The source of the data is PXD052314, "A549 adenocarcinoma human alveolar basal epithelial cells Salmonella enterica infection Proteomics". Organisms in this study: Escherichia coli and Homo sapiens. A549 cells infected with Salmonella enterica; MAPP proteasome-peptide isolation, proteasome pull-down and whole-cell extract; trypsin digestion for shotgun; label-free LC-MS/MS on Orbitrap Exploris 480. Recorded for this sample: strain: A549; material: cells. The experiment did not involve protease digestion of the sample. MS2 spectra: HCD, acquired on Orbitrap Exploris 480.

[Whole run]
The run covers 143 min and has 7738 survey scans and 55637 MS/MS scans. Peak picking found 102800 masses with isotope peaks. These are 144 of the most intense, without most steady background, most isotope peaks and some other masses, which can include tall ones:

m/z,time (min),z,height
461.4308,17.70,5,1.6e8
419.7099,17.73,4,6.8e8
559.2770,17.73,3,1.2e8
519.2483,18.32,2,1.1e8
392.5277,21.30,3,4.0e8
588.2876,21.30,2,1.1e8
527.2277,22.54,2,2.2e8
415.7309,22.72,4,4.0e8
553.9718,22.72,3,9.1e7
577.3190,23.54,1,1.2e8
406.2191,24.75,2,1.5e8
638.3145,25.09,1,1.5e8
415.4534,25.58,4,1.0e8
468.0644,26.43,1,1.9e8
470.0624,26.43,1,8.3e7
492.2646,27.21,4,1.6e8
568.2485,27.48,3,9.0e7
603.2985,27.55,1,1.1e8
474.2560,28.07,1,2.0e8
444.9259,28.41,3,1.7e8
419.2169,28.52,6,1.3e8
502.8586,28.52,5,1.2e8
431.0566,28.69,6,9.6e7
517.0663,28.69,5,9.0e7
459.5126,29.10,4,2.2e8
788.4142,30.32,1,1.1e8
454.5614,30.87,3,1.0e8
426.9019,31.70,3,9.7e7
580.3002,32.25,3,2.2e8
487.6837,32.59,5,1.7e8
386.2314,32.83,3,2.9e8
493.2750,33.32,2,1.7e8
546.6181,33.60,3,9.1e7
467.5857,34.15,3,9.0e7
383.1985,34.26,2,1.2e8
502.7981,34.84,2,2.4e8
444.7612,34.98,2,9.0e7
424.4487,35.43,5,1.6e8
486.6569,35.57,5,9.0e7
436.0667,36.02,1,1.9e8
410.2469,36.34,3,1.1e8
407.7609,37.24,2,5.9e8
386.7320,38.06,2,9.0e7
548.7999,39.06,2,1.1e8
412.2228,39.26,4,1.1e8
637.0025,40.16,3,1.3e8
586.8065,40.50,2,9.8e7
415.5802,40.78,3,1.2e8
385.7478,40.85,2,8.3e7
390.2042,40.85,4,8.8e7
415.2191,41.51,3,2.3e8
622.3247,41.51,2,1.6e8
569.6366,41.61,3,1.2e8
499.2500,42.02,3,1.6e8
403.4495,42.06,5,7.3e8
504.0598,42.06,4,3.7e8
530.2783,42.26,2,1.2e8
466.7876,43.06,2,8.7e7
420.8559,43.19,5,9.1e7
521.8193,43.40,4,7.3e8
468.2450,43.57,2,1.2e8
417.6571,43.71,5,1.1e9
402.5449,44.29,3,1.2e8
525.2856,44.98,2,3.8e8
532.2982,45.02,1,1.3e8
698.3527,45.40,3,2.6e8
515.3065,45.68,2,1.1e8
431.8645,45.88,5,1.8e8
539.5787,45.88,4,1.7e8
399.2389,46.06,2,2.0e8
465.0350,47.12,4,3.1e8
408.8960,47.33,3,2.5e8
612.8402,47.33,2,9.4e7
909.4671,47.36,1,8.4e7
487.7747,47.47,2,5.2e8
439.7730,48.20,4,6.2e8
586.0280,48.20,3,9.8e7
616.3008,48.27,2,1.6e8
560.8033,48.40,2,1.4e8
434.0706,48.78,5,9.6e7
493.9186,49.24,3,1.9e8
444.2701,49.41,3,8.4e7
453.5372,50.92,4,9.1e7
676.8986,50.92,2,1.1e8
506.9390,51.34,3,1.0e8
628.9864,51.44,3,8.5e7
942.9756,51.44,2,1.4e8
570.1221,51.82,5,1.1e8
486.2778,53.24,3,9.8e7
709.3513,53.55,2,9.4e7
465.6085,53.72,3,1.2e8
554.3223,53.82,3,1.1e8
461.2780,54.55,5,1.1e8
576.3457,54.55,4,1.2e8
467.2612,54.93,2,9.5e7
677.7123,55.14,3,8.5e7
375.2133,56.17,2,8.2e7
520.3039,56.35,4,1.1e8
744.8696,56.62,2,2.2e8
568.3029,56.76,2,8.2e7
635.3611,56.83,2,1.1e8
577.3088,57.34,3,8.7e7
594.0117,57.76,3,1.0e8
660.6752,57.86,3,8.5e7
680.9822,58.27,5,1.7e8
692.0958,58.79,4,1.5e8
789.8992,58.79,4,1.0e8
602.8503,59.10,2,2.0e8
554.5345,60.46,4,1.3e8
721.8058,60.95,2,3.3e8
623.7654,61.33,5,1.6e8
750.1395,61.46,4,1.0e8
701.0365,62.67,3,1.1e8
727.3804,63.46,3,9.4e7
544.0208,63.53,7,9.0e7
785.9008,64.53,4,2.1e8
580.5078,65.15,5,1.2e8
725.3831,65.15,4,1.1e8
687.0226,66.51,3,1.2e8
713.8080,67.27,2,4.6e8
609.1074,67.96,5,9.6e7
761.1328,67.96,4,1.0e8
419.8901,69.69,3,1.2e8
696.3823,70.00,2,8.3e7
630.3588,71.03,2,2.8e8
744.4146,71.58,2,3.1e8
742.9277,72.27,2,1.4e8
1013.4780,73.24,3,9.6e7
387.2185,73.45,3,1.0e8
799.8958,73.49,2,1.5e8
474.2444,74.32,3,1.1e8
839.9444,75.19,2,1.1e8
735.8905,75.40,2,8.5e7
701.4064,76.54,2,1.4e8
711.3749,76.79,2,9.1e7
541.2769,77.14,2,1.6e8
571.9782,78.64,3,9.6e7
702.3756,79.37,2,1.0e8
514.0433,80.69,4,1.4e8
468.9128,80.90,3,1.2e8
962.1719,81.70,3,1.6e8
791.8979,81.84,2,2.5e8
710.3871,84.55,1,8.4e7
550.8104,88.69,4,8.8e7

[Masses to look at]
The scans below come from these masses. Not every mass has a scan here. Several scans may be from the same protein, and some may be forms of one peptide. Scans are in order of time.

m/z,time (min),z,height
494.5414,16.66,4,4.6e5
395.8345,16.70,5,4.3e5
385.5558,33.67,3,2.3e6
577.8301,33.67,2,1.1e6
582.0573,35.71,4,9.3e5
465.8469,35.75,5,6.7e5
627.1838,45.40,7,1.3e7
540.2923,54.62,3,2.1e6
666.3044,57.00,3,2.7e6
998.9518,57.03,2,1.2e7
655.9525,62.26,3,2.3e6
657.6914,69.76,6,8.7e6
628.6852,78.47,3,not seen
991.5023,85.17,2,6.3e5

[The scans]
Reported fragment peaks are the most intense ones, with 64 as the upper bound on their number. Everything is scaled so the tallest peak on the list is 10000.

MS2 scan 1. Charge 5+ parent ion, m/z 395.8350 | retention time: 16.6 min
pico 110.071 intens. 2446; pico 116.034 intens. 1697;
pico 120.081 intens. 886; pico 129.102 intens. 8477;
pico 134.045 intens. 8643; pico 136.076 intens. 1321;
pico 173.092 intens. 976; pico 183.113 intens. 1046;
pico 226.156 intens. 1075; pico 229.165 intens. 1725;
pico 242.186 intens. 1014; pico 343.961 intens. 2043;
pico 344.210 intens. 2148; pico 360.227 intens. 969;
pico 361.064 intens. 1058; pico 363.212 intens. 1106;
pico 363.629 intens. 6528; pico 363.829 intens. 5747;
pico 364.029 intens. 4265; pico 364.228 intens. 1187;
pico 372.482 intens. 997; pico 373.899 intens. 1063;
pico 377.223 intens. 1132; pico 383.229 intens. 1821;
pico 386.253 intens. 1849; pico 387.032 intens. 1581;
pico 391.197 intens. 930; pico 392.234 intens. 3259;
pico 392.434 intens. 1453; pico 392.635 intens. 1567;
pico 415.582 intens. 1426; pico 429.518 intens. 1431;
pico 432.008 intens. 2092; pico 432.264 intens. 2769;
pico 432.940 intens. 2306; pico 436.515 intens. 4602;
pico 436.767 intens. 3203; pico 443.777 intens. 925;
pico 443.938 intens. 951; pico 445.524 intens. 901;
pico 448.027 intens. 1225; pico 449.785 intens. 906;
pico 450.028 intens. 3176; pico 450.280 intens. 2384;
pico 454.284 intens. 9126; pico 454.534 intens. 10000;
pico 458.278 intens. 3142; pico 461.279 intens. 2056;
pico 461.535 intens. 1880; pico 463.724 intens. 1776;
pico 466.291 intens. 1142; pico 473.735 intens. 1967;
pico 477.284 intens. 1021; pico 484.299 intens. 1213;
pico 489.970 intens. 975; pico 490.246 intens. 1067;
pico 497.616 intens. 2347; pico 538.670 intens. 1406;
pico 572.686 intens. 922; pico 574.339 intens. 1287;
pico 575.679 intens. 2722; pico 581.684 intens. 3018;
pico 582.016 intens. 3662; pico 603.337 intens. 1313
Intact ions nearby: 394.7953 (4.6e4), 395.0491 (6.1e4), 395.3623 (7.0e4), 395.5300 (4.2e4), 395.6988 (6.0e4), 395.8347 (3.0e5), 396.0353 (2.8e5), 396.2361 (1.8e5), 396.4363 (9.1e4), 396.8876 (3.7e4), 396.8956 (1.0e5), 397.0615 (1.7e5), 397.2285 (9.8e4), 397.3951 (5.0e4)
Ranking:
* TRKVTNRKYPKLKEVD | 99%
Annotated peaks: 134.05 y1; 582.02 b14^3+ isotope; 392.23 parent-H2O^5+; 458.28 b11^3+; 581.68 b14^3+; 497.62 y12^3+; 386.25 b3; 383.23 b9^3+; 116.03 y1-H2O; 392.64 parent-NH3^5+ isotope; 392.43 parent-NH3^5+; 415.58 b10^3+; 538.67 b13^3+; 136.08 Imm-Y; 603.34 y5; 574.34 b9^2+; 484.30 b8-NH3^2+; 490.25 y4

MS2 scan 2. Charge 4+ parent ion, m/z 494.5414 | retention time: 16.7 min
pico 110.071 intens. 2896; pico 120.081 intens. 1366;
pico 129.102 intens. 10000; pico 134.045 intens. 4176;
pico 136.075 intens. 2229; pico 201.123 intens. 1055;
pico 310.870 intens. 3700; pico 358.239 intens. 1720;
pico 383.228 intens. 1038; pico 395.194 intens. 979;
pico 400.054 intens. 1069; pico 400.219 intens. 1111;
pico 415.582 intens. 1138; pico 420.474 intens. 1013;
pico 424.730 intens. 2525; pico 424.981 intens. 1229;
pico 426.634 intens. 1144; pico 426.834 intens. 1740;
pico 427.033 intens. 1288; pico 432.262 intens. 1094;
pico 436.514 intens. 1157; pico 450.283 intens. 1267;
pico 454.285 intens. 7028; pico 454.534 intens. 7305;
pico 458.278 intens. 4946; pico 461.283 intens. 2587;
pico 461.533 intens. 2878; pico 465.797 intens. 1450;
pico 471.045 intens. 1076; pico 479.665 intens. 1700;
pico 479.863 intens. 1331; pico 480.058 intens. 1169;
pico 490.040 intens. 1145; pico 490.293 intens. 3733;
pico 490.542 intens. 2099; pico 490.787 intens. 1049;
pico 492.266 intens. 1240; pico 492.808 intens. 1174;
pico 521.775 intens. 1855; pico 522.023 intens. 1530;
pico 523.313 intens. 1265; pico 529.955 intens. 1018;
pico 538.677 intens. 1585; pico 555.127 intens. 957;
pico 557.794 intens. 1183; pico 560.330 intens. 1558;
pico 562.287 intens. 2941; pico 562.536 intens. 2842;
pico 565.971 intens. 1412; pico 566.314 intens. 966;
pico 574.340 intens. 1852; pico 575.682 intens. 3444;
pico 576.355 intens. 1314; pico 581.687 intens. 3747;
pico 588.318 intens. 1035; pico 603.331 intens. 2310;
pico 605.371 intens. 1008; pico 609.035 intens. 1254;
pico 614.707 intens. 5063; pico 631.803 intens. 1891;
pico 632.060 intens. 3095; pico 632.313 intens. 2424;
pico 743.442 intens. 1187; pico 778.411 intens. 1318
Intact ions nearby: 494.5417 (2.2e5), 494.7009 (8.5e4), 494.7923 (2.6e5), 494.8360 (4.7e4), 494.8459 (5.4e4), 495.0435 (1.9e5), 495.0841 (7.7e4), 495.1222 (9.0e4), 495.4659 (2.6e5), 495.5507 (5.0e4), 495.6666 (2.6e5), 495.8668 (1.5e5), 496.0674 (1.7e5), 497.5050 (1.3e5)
Same neutral mass as scan 1, in a different charge state and at about the same time. Recurring here: scan 1's b9^2+, b9^3+, b10^3+, b11^3+, b13^3+, b14^3+, y1 and y5.
Ranking:
* TRKVTNRKYPKLKEVD | 99%
Annotated peaks: 614.71 b15^3+; 458.28 b11^3+; 134.05 y1; 581.69 b14^3+; 490.29 parent-NH3^4+; 603.33 y5; 136.08 Imm-Y; 490.54 parent-NH3^4+ isotope; 574.34 b9^2+; 538.68 b13^3+; 560.33 y9^2+; 492.81 b8^2+; 490.04 parent-H2O^4+; 415.58 b10^3+; 383.23 b9^3+

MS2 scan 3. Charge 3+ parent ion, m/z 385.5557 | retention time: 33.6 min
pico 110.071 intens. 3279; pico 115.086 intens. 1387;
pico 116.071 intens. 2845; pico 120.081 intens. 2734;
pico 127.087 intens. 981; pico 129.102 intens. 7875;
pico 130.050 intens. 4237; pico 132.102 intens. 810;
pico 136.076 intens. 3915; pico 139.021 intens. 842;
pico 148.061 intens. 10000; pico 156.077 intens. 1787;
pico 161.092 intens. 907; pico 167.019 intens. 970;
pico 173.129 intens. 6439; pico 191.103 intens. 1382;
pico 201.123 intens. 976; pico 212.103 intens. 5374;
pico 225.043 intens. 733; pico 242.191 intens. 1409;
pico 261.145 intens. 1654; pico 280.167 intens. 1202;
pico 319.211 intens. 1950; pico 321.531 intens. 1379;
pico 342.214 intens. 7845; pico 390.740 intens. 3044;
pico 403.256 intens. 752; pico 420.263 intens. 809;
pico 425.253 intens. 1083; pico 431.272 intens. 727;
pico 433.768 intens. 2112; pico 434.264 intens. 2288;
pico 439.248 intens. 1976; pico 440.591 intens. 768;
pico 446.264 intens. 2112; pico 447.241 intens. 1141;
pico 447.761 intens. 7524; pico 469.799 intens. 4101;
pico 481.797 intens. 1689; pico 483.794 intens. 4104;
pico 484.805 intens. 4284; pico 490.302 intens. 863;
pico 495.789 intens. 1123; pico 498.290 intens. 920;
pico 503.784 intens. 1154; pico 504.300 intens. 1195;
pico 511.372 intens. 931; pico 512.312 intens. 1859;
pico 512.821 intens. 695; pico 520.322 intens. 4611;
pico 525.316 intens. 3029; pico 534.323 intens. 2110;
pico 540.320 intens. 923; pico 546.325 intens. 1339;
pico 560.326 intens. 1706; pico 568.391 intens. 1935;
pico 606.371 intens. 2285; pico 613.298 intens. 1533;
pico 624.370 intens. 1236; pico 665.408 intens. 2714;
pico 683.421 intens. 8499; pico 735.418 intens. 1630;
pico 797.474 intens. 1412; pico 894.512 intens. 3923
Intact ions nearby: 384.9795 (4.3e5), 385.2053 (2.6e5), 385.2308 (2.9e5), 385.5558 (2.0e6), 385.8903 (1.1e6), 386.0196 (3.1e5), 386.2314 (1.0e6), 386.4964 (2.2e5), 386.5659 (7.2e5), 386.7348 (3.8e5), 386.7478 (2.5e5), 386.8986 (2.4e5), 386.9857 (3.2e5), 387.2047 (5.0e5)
Ranking:
* RKLIGDPNLE | 99%
Annotated peaks: 148.06 y1; 683.42 b6; 342.21 b6^2+; 447.76 b8^2+; 130.05 y1-H2O; 894.51 b8; 390.74 b7^2+; 665.41 b6-H2O; 439.25 b8-NH3^2+; 568.39 b5; 261.15 y2; 504.30 b9^2+; 495.79 b9-NH3^2+; 511.37 b4

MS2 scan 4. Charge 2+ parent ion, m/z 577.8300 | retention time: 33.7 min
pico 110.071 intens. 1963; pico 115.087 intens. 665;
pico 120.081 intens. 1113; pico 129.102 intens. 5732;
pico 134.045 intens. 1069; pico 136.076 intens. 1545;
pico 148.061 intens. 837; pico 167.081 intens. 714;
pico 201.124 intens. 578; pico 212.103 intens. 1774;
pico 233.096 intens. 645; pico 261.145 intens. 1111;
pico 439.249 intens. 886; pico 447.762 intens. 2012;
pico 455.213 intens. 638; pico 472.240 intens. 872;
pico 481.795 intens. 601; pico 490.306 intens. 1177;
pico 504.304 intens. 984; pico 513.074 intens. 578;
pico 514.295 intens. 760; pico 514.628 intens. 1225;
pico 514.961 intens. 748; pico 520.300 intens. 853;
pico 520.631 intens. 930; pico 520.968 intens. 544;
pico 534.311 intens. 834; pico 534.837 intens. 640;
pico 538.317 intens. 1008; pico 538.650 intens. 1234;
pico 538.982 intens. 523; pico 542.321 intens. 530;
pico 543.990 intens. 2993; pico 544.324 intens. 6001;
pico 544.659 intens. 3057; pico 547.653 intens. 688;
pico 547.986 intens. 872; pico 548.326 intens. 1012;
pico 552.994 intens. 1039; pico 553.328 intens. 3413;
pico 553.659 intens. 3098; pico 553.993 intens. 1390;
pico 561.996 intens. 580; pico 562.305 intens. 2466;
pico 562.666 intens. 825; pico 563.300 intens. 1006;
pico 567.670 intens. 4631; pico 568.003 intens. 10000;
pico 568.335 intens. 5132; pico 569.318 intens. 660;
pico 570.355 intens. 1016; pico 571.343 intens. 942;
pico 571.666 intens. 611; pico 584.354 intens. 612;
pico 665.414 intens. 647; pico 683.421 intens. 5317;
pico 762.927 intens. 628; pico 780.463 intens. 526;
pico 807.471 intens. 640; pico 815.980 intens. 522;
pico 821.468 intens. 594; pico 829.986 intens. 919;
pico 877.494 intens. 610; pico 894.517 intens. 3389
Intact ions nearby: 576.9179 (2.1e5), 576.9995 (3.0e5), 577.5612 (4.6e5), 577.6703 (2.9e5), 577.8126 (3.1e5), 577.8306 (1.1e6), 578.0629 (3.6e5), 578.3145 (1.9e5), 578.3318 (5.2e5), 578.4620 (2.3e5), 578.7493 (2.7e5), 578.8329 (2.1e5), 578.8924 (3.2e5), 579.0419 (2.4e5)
The same neutral mass as scan 3, at another charge and at about the same time. Recurring here: that scan's b6, b8, b8^2+, b9^2+, y1 and y2.
Ranking:
* RKLIGDPNLE | 90%
Annotated peaks: 683.42 b6; 894.52 b8; 447.76 b8^2+; 261.15 y2; 504.30 b9^2+; 439.25 b8-NH3^2+; 472.24 y4; 148.06 y1; 569.32 parent-NH3^2+; 665.41 b6-H2O; 455.21 y4-NH3; 877.49 b8-NH3

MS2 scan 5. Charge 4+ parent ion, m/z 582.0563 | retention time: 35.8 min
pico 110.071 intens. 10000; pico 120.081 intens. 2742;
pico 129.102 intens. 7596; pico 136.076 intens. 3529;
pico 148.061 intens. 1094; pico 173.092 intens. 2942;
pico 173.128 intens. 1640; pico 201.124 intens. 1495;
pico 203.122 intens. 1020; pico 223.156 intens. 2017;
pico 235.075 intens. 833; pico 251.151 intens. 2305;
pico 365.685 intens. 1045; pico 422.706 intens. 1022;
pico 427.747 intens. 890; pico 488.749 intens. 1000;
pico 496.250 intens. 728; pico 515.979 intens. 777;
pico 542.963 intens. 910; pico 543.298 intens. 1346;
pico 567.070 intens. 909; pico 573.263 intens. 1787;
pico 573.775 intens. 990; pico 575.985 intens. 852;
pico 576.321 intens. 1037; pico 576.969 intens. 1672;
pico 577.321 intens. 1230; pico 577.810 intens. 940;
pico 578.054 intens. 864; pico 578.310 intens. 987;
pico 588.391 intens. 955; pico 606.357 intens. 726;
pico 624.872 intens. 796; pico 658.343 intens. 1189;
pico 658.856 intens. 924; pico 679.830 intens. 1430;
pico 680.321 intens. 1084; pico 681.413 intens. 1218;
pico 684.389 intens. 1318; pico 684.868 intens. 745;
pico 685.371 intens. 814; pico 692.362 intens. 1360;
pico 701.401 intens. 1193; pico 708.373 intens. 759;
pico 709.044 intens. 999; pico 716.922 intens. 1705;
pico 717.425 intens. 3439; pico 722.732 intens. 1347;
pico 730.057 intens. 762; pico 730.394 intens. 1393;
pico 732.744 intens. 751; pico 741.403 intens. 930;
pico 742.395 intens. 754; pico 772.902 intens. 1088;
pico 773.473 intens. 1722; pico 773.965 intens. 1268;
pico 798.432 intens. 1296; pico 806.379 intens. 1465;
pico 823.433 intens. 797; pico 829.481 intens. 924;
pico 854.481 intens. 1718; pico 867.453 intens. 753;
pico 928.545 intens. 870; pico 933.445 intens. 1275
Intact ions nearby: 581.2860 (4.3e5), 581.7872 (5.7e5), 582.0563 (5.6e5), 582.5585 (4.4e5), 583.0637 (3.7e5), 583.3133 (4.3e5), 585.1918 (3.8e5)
Ranking:
* HLGSTPHNLTDANIHELARKT | 99%
Annotated peaks: 110.07 Imm-H; 717.43 y6; 251.15 b2; 223.16 a2; 854.48 y7; 679.83 b13^2+; 730.39 y20^3+ isotope; 692.36 y19^3+; 798.43 y14^2+; 365.69 b7^2+; 422.71 b8^2+; 578.31 y15^3+; 588.39 y5; 577.81 parent-NH3^4+; 741.40 y13^2+; 427.75 y7^2+; 685.37 y12^2+ isotope; 730.06 y20^3+; 684.87 y12^2+; 496.25 b5

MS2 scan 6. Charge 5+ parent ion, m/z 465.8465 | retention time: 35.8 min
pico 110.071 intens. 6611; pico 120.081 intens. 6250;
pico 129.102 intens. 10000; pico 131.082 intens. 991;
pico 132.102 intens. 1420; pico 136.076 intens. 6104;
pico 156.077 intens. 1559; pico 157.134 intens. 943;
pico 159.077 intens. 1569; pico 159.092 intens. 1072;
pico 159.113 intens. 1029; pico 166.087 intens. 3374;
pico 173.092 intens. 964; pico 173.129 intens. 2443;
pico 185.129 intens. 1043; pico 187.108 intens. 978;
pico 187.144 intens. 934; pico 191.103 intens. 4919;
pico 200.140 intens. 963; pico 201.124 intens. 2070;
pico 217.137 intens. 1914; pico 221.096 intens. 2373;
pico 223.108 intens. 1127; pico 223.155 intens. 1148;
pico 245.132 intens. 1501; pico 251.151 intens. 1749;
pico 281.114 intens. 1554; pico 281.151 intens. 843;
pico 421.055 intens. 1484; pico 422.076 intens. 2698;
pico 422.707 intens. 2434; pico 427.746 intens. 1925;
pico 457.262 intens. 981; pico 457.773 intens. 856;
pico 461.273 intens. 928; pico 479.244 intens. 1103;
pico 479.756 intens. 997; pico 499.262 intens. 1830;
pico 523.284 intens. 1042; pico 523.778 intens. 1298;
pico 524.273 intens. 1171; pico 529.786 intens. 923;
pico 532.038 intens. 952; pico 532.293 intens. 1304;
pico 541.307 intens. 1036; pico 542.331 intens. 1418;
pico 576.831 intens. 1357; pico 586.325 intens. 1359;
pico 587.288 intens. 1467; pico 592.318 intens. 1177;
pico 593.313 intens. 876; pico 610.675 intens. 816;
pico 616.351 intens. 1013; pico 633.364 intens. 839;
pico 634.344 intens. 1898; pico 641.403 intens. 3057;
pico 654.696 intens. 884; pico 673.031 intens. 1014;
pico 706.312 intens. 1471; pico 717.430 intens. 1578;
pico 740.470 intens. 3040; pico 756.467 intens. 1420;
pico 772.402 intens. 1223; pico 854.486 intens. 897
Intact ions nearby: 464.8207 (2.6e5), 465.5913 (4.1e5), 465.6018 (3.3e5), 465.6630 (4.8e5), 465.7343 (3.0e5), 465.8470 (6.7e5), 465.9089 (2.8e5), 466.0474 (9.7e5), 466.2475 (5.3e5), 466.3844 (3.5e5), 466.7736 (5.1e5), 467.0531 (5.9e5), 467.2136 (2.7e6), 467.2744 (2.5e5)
Same neutral mass as scan 5, at another charge and at about the same time. Shared peaks include scan 5's b2, b8^2+, y6, y7 and y7^2+.
Ranking:
* HLGSTPHNLTDANIHELARKT | 90%
Annotated peaks: 110.07 Imm-H; 422.71 b8^2+; 427.75 y7^2+; 634.34 y11^2+; 251.15 b2; 717.43 y6; 587.29 b11^2+; 576.83 y10^2+; 223.16 a2; 479.24 b9^2+; 541.31 y9^2+; 854.49 y7; 593.31 b6

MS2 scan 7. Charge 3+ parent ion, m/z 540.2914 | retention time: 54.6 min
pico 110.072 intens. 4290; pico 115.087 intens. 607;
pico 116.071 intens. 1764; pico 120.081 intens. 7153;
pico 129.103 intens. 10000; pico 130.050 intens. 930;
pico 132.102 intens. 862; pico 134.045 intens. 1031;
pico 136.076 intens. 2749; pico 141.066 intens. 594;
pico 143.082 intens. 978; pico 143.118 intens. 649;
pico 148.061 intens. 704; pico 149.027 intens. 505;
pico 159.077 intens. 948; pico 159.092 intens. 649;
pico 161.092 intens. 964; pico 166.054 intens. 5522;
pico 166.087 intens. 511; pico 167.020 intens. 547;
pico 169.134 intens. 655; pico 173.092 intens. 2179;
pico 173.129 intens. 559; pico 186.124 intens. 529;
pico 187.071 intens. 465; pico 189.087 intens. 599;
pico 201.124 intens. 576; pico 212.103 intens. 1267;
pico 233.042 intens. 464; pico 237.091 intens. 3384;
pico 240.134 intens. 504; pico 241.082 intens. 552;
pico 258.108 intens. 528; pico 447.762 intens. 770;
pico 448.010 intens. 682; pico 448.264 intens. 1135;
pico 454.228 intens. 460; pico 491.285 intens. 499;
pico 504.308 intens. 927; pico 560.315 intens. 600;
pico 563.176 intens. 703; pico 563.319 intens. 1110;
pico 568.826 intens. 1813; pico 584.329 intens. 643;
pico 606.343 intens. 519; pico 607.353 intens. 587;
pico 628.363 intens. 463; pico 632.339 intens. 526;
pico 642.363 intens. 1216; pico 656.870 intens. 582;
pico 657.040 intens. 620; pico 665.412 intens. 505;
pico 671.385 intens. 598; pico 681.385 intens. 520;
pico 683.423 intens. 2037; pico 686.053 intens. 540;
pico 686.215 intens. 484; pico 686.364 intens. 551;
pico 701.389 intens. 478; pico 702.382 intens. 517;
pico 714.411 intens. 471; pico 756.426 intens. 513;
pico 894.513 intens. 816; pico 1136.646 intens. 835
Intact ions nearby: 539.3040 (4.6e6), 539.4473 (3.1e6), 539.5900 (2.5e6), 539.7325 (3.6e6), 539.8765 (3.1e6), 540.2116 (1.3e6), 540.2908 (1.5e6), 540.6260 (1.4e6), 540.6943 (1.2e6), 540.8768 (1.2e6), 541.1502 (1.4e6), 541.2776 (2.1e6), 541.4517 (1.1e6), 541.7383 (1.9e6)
Compared with scan 4, the neutral mass is about 464.21 Da heavier. The peaks in common include that scan's b6, b8, b8^2+ and b9^2+.
Ranking:
* RKLIGDPNLEFVAM(+15.99) | 99%
Annotated peaks: 120.08 Imm-F; 166.05 y1; 237.09 y2; 173.09 y2-CH4SO; 683.42 b6; 568.83 b10^2+; 642.36 b11^2+; 504.31 b9^2+; 1136.65 b10; 894.51 b8; 447.76 b8^2+; 560.32 b10-NH3^2+; 665.41 b6-H2O; 454.23 int. PNLE

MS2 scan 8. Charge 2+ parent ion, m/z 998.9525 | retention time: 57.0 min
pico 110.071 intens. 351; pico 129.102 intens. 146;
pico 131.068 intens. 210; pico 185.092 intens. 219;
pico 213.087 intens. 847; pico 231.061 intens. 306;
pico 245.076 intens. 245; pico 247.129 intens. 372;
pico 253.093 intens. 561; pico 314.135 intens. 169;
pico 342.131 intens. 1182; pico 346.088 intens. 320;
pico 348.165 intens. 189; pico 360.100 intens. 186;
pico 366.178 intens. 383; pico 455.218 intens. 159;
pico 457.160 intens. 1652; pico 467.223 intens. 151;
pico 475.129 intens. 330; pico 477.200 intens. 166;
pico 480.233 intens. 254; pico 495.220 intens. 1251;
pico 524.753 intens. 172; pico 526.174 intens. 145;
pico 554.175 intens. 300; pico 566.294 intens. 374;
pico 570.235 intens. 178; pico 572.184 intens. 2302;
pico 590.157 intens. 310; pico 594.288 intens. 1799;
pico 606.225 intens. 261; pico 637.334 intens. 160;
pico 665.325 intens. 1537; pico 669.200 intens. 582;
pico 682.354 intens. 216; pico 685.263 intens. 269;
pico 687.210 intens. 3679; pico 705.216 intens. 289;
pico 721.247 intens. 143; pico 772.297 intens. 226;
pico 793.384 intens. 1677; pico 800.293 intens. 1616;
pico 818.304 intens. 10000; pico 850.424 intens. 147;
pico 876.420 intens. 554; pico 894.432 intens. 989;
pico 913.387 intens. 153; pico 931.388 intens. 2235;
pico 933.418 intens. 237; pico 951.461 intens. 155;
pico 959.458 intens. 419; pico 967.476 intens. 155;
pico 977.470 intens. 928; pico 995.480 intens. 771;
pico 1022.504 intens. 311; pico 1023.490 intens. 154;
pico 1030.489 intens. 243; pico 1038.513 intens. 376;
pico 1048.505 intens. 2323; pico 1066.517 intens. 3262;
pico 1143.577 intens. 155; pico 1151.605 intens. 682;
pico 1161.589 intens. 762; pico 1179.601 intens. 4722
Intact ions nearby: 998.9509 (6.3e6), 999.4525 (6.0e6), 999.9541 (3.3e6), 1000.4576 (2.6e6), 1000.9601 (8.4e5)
Ranking:
* HDLEVAQTTALPDEDDDL | 99%
Annotated peaks: 818.30 y7; 1179.60 b11; 687.21 int. PDEDDD; 1066.52 b10; 1048.51 b10-H2O; 572.18 int. PDEDD; 931.39 y8; 594.29 b5; 793.38 b7; 800.29 y7-H2O; 665.33 b6; 495.22 b4; 342.13 int. PDE; 894.43 b8; 977.47 b9-H2O; 213.09 int. PD; 995.48 b9; 1161.59 b11-H2O; 1151.61 a11; 253.09 b2; 876.42 b8-H2O; 366.18 b3; 566.29 a5; 247.13 y2; 110.07 Imm-H; 475.13 int. DEDD; 346.09 int. DDD; 231.06 int. DD; 606.23 y5; 245.08 int. DE; 185.09 int. PD-CO; 348.17 b3-H2O; 524.75 b10-H2O^2+; 637.33 a6; 913.39 y8-H2O; 467.22 a4; 721.25 y6

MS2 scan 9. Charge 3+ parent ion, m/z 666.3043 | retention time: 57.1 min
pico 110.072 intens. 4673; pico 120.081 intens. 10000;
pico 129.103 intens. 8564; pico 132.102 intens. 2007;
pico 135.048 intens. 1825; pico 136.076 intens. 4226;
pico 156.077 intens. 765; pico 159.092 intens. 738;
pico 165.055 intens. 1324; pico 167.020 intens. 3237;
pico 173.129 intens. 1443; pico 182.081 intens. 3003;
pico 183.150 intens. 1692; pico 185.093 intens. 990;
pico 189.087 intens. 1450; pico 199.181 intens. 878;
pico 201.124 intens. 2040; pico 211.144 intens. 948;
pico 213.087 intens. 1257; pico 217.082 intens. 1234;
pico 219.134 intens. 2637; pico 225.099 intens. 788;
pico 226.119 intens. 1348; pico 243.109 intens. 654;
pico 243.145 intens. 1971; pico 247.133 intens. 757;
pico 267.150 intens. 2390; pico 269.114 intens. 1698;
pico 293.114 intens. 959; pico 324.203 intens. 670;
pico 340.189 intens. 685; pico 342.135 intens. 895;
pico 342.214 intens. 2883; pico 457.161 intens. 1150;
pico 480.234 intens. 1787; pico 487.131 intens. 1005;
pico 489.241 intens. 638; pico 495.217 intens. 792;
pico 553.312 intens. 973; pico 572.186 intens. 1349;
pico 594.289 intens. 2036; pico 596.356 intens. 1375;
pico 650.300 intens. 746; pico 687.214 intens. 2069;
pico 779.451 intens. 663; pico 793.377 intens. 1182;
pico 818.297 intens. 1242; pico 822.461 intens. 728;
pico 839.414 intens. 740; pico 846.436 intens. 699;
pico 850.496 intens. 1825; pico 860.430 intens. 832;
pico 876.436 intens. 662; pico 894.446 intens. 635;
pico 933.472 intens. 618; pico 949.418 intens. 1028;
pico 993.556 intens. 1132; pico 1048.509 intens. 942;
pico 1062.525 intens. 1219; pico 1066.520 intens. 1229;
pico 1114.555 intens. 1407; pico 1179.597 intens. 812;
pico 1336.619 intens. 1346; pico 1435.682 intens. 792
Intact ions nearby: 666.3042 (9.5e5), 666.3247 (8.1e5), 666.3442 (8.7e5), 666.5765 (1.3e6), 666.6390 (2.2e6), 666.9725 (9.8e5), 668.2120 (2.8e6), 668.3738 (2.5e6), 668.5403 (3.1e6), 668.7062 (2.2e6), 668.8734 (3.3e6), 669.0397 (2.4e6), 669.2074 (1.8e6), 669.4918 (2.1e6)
Same neutral mass as scan 8, at another charge and at about the same time. Shared peaks include scan 8's b4, b5, b7, b8, b10, b11, y2 and y7.
Ranking:
* HDLEVAQTTALPDEDDDL | 90%
Annotated peaks: 110.07 Imm-H; 594.29 b5; 132.10 y1; 818.30 y7; 1066.52 b10; 793.38 b7; 1048.51 b10-H2O; 1179.60 b11; 495.22 b4; 225.10 a2; 247.13 y2; 876.44 b8-H2O; 489.24 b9-H2O^2+; 894.45 b8

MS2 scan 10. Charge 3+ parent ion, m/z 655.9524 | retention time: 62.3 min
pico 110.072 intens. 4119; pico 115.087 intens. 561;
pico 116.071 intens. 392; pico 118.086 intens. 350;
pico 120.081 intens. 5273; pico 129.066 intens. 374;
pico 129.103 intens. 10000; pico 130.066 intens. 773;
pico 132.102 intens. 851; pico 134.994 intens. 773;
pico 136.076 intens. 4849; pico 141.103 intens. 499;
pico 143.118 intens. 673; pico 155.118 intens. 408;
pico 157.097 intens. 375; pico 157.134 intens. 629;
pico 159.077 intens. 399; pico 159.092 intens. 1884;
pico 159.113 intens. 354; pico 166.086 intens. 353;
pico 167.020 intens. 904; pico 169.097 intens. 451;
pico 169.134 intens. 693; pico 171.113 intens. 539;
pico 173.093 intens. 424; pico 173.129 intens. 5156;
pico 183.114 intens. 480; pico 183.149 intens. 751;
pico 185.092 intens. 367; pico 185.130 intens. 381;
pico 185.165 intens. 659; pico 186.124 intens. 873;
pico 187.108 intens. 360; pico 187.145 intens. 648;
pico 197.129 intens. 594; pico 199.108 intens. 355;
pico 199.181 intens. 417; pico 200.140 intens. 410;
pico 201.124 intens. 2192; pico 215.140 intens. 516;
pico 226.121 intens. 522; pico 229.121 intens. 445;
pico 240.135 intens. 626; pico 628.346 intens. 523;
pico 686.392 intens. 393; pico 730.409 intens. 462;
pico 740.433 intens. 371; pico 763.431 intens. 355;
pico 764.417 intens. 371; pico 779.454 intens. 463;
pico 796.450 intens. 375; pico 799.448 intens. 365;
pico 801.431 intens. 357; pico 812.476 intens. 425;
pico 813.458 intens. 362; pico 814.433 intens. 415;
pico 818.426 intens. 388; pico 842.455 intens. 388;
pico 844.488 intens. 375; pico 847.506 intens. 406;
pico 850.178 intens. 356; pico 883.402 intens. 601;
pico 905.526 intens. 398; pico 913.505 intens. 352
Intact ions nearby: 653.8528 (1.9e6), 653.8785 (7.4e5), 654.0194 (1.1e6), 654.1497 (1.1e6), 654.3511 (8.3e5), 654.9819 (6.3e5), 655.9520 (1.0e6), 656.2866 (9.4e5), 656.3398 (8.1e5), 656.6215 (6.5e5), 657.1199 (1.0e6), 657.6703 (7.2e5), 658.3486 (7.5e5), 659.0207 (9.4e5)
Ranking: no peptide assigned

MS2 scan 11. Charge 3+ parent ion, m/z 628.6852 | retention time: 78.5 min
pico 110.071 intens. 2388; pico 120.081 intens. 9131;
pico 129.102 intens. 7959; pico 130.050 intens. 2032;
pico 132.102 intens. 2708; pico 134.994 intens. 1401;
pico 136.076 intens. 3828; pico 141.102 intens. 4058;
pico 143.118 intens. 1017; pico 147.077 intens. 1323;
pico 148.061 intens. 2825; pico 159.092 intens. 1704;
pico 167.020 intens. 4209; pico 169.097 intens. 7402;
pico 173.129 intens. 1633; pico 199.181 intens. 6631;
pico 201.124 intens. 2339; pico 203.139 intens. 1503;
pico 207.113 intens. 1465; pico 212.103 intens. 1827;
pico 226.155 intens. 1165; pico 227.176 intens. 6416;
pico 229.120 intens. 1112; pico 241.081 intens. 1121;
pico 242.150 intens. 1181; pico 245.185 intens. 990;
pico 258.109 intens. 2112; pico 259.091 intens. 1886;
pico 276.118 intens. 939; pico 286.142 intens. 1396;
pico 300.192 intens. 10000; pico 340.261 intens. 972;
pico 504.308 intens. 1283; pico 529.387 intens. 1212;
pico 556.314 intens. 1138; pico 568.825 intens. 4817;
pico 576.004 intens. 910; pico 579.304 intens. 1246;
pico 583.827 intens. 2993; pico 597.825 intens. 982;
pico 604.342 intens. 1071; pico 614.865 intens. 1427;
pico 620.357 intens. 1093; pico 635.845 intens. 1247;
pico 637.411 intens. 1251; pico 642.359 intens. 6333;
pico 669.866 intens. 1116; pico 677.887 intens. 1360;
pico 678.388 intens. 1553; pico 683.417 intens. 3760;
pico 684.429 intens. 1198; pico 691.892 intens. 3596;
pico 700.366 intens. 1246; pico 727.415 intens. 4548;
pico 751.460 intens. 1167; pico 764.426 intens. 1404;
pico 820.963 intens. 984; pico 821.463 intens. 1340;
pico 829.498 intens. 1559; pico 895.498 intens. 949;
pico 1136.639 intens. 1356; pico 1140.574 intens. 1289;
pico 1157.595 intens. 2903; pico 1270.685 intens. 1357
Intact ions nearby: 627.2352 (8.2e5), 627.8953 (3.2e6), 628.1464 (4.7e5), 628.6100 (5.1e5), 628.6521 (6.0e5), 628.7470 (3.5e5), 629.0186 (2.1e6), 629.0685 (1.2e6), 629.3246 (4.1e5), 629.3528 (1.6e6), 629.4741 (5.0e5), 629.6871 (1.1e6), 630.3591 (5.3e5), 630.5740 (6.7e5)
Compared with scan 7, this peptide measures about 265.18 Da heavier. The peaks in common include that scan's b6, b9^2+, b10, b10^2+ and b11^2+.
Ranking:
* RKLIGDPNLEFVAMPAL | 99%
Annotated peaks: 300.19 y3; 120.08 Imm-F; 642.36 b11^2+; 568.83 b10^2+; 727.42 b13^2+; 683.42 b6; 691.89 b12^2+; 132.10 y1; 203.14 y2; 286.14 int. IGD; 1136.64 b10; 504.31 b9^2+; 700.37 int. PNLEFV

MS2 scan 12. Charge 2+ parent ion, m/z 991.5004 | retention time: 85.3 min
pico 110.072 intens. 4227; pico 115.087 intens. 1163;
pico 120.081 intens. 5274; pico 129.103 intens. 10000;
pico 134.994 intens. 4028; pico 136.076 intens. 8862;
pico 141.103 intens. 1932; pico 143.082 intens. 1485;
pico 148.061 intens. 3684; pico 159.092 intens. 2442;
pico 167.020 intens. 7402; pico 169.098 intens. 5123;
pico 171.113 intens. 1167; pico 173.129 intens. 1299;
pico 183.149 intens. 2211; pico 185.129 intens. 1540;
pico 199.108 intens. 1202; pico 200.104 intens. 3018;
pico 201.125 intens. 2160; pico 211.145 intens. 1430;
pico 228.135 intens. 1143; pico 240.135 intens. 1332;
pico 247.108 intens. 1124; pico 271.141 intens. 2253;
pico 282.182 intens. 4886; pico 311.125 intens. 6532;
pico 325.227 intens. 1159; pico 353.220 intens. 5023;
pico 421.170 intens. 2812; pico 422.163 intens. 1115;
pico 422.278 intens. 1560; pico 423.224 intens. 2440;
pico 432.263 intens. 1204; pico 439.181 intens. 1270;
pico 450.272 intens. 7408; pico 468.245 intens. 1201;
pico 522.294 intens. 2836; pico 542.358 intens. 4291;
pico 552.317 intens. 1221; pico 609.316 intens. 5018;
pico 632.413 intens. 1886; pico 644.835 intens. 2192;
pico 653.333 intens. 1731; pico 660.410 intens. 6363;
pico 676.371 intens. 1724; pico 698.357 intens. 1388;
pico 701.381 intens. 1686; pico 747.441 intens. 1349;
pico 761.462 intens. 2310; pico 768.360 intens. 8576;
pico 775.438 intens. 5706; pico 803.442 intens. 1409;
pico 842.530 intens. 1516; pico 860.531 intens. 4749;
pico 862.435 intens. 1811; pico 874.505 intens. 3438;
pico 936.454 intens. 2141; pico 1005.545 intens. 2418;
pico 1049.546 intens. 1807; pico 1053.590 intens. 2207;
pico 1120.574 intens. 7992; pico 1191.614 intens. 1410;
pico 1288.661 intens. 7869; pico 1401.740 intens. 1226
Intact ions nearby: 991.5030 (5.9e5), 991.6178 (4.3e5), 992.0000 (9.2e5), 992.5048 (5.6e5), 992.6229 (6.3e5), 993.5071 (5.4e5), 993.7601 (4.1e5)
Ranking:
* PALAPPEVVMDPALAAQYE | 99%
Annotated peaks: 136.08 Imm-Y; 1120.57 b11; 1288.66 b13; 450.27 b5; 311.13 y2; 775.44 b8; 169.10 b2; 353.22 b4; 282.18 b3; 148.06 y1; 874.51 b9; 200.10 int. AQ; 522.29 int. PPEVV; 421.17 y3-H2O; 423.22 int. PPEV; 1005.55 b10; 271.14 int. AAQ; 141.10 a2; 862.44 y8; 653.33 int. PPEVVM; 676.37 b7; 422.28 a5; 185.13 int. AL; 143.08 int. AA; 747.44 a8; 439.18 y3; 1401.74 b14; 552.32 int. PALAAQ; 432.26 b5-H2O; 115.09 int. AA-CO; 325.23 a4

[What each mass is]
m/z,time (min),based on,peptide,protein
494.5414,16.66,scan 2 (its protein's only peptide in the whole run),TRKVTNRKYPKLKEVD,POLR3K (rests on one peptide)
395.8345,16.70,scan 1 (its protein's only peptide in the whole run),TRKVTNRKYPKLKEVD,POLR3K (rests on one peptide)
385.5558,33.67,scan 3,RKLIGDPNLE,RAN
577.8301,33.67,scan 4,RKLIGDPNLE,RAN
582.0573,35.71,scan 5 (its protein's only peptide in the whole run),HLGSTPHNLTDANIHELARKT,VPS4A (rests on one peptide)
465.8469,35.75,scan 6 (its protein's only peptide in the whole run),HLGSTPHNLTDANIHELARKT,VPS4A (rests on one peptide)
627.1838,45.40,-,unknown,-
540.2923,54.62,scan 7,RKLIGDPNLEFVAM(+15.99),RAN
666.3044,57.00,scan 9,HDLEVAQTTALPDEDDDL,RAN
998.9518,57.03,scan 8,HDLEVAQTTALPDEDDDL,RAN
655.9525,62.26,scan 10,unknown,-
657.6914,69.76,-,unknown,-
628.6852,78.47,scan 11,RKLIGDPNLEFVAMPAL,RAN
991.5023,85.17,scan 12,PALAPPEVVMDPALAAQYE,RAN

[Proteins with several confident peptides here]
- Scans 3, 4, 7, 8, 9, 11 and 12: 5 peptides of GTP-binding nuclear protein Ran (RAN, P62826). These scans cover residues 166-216 of its 216 residues.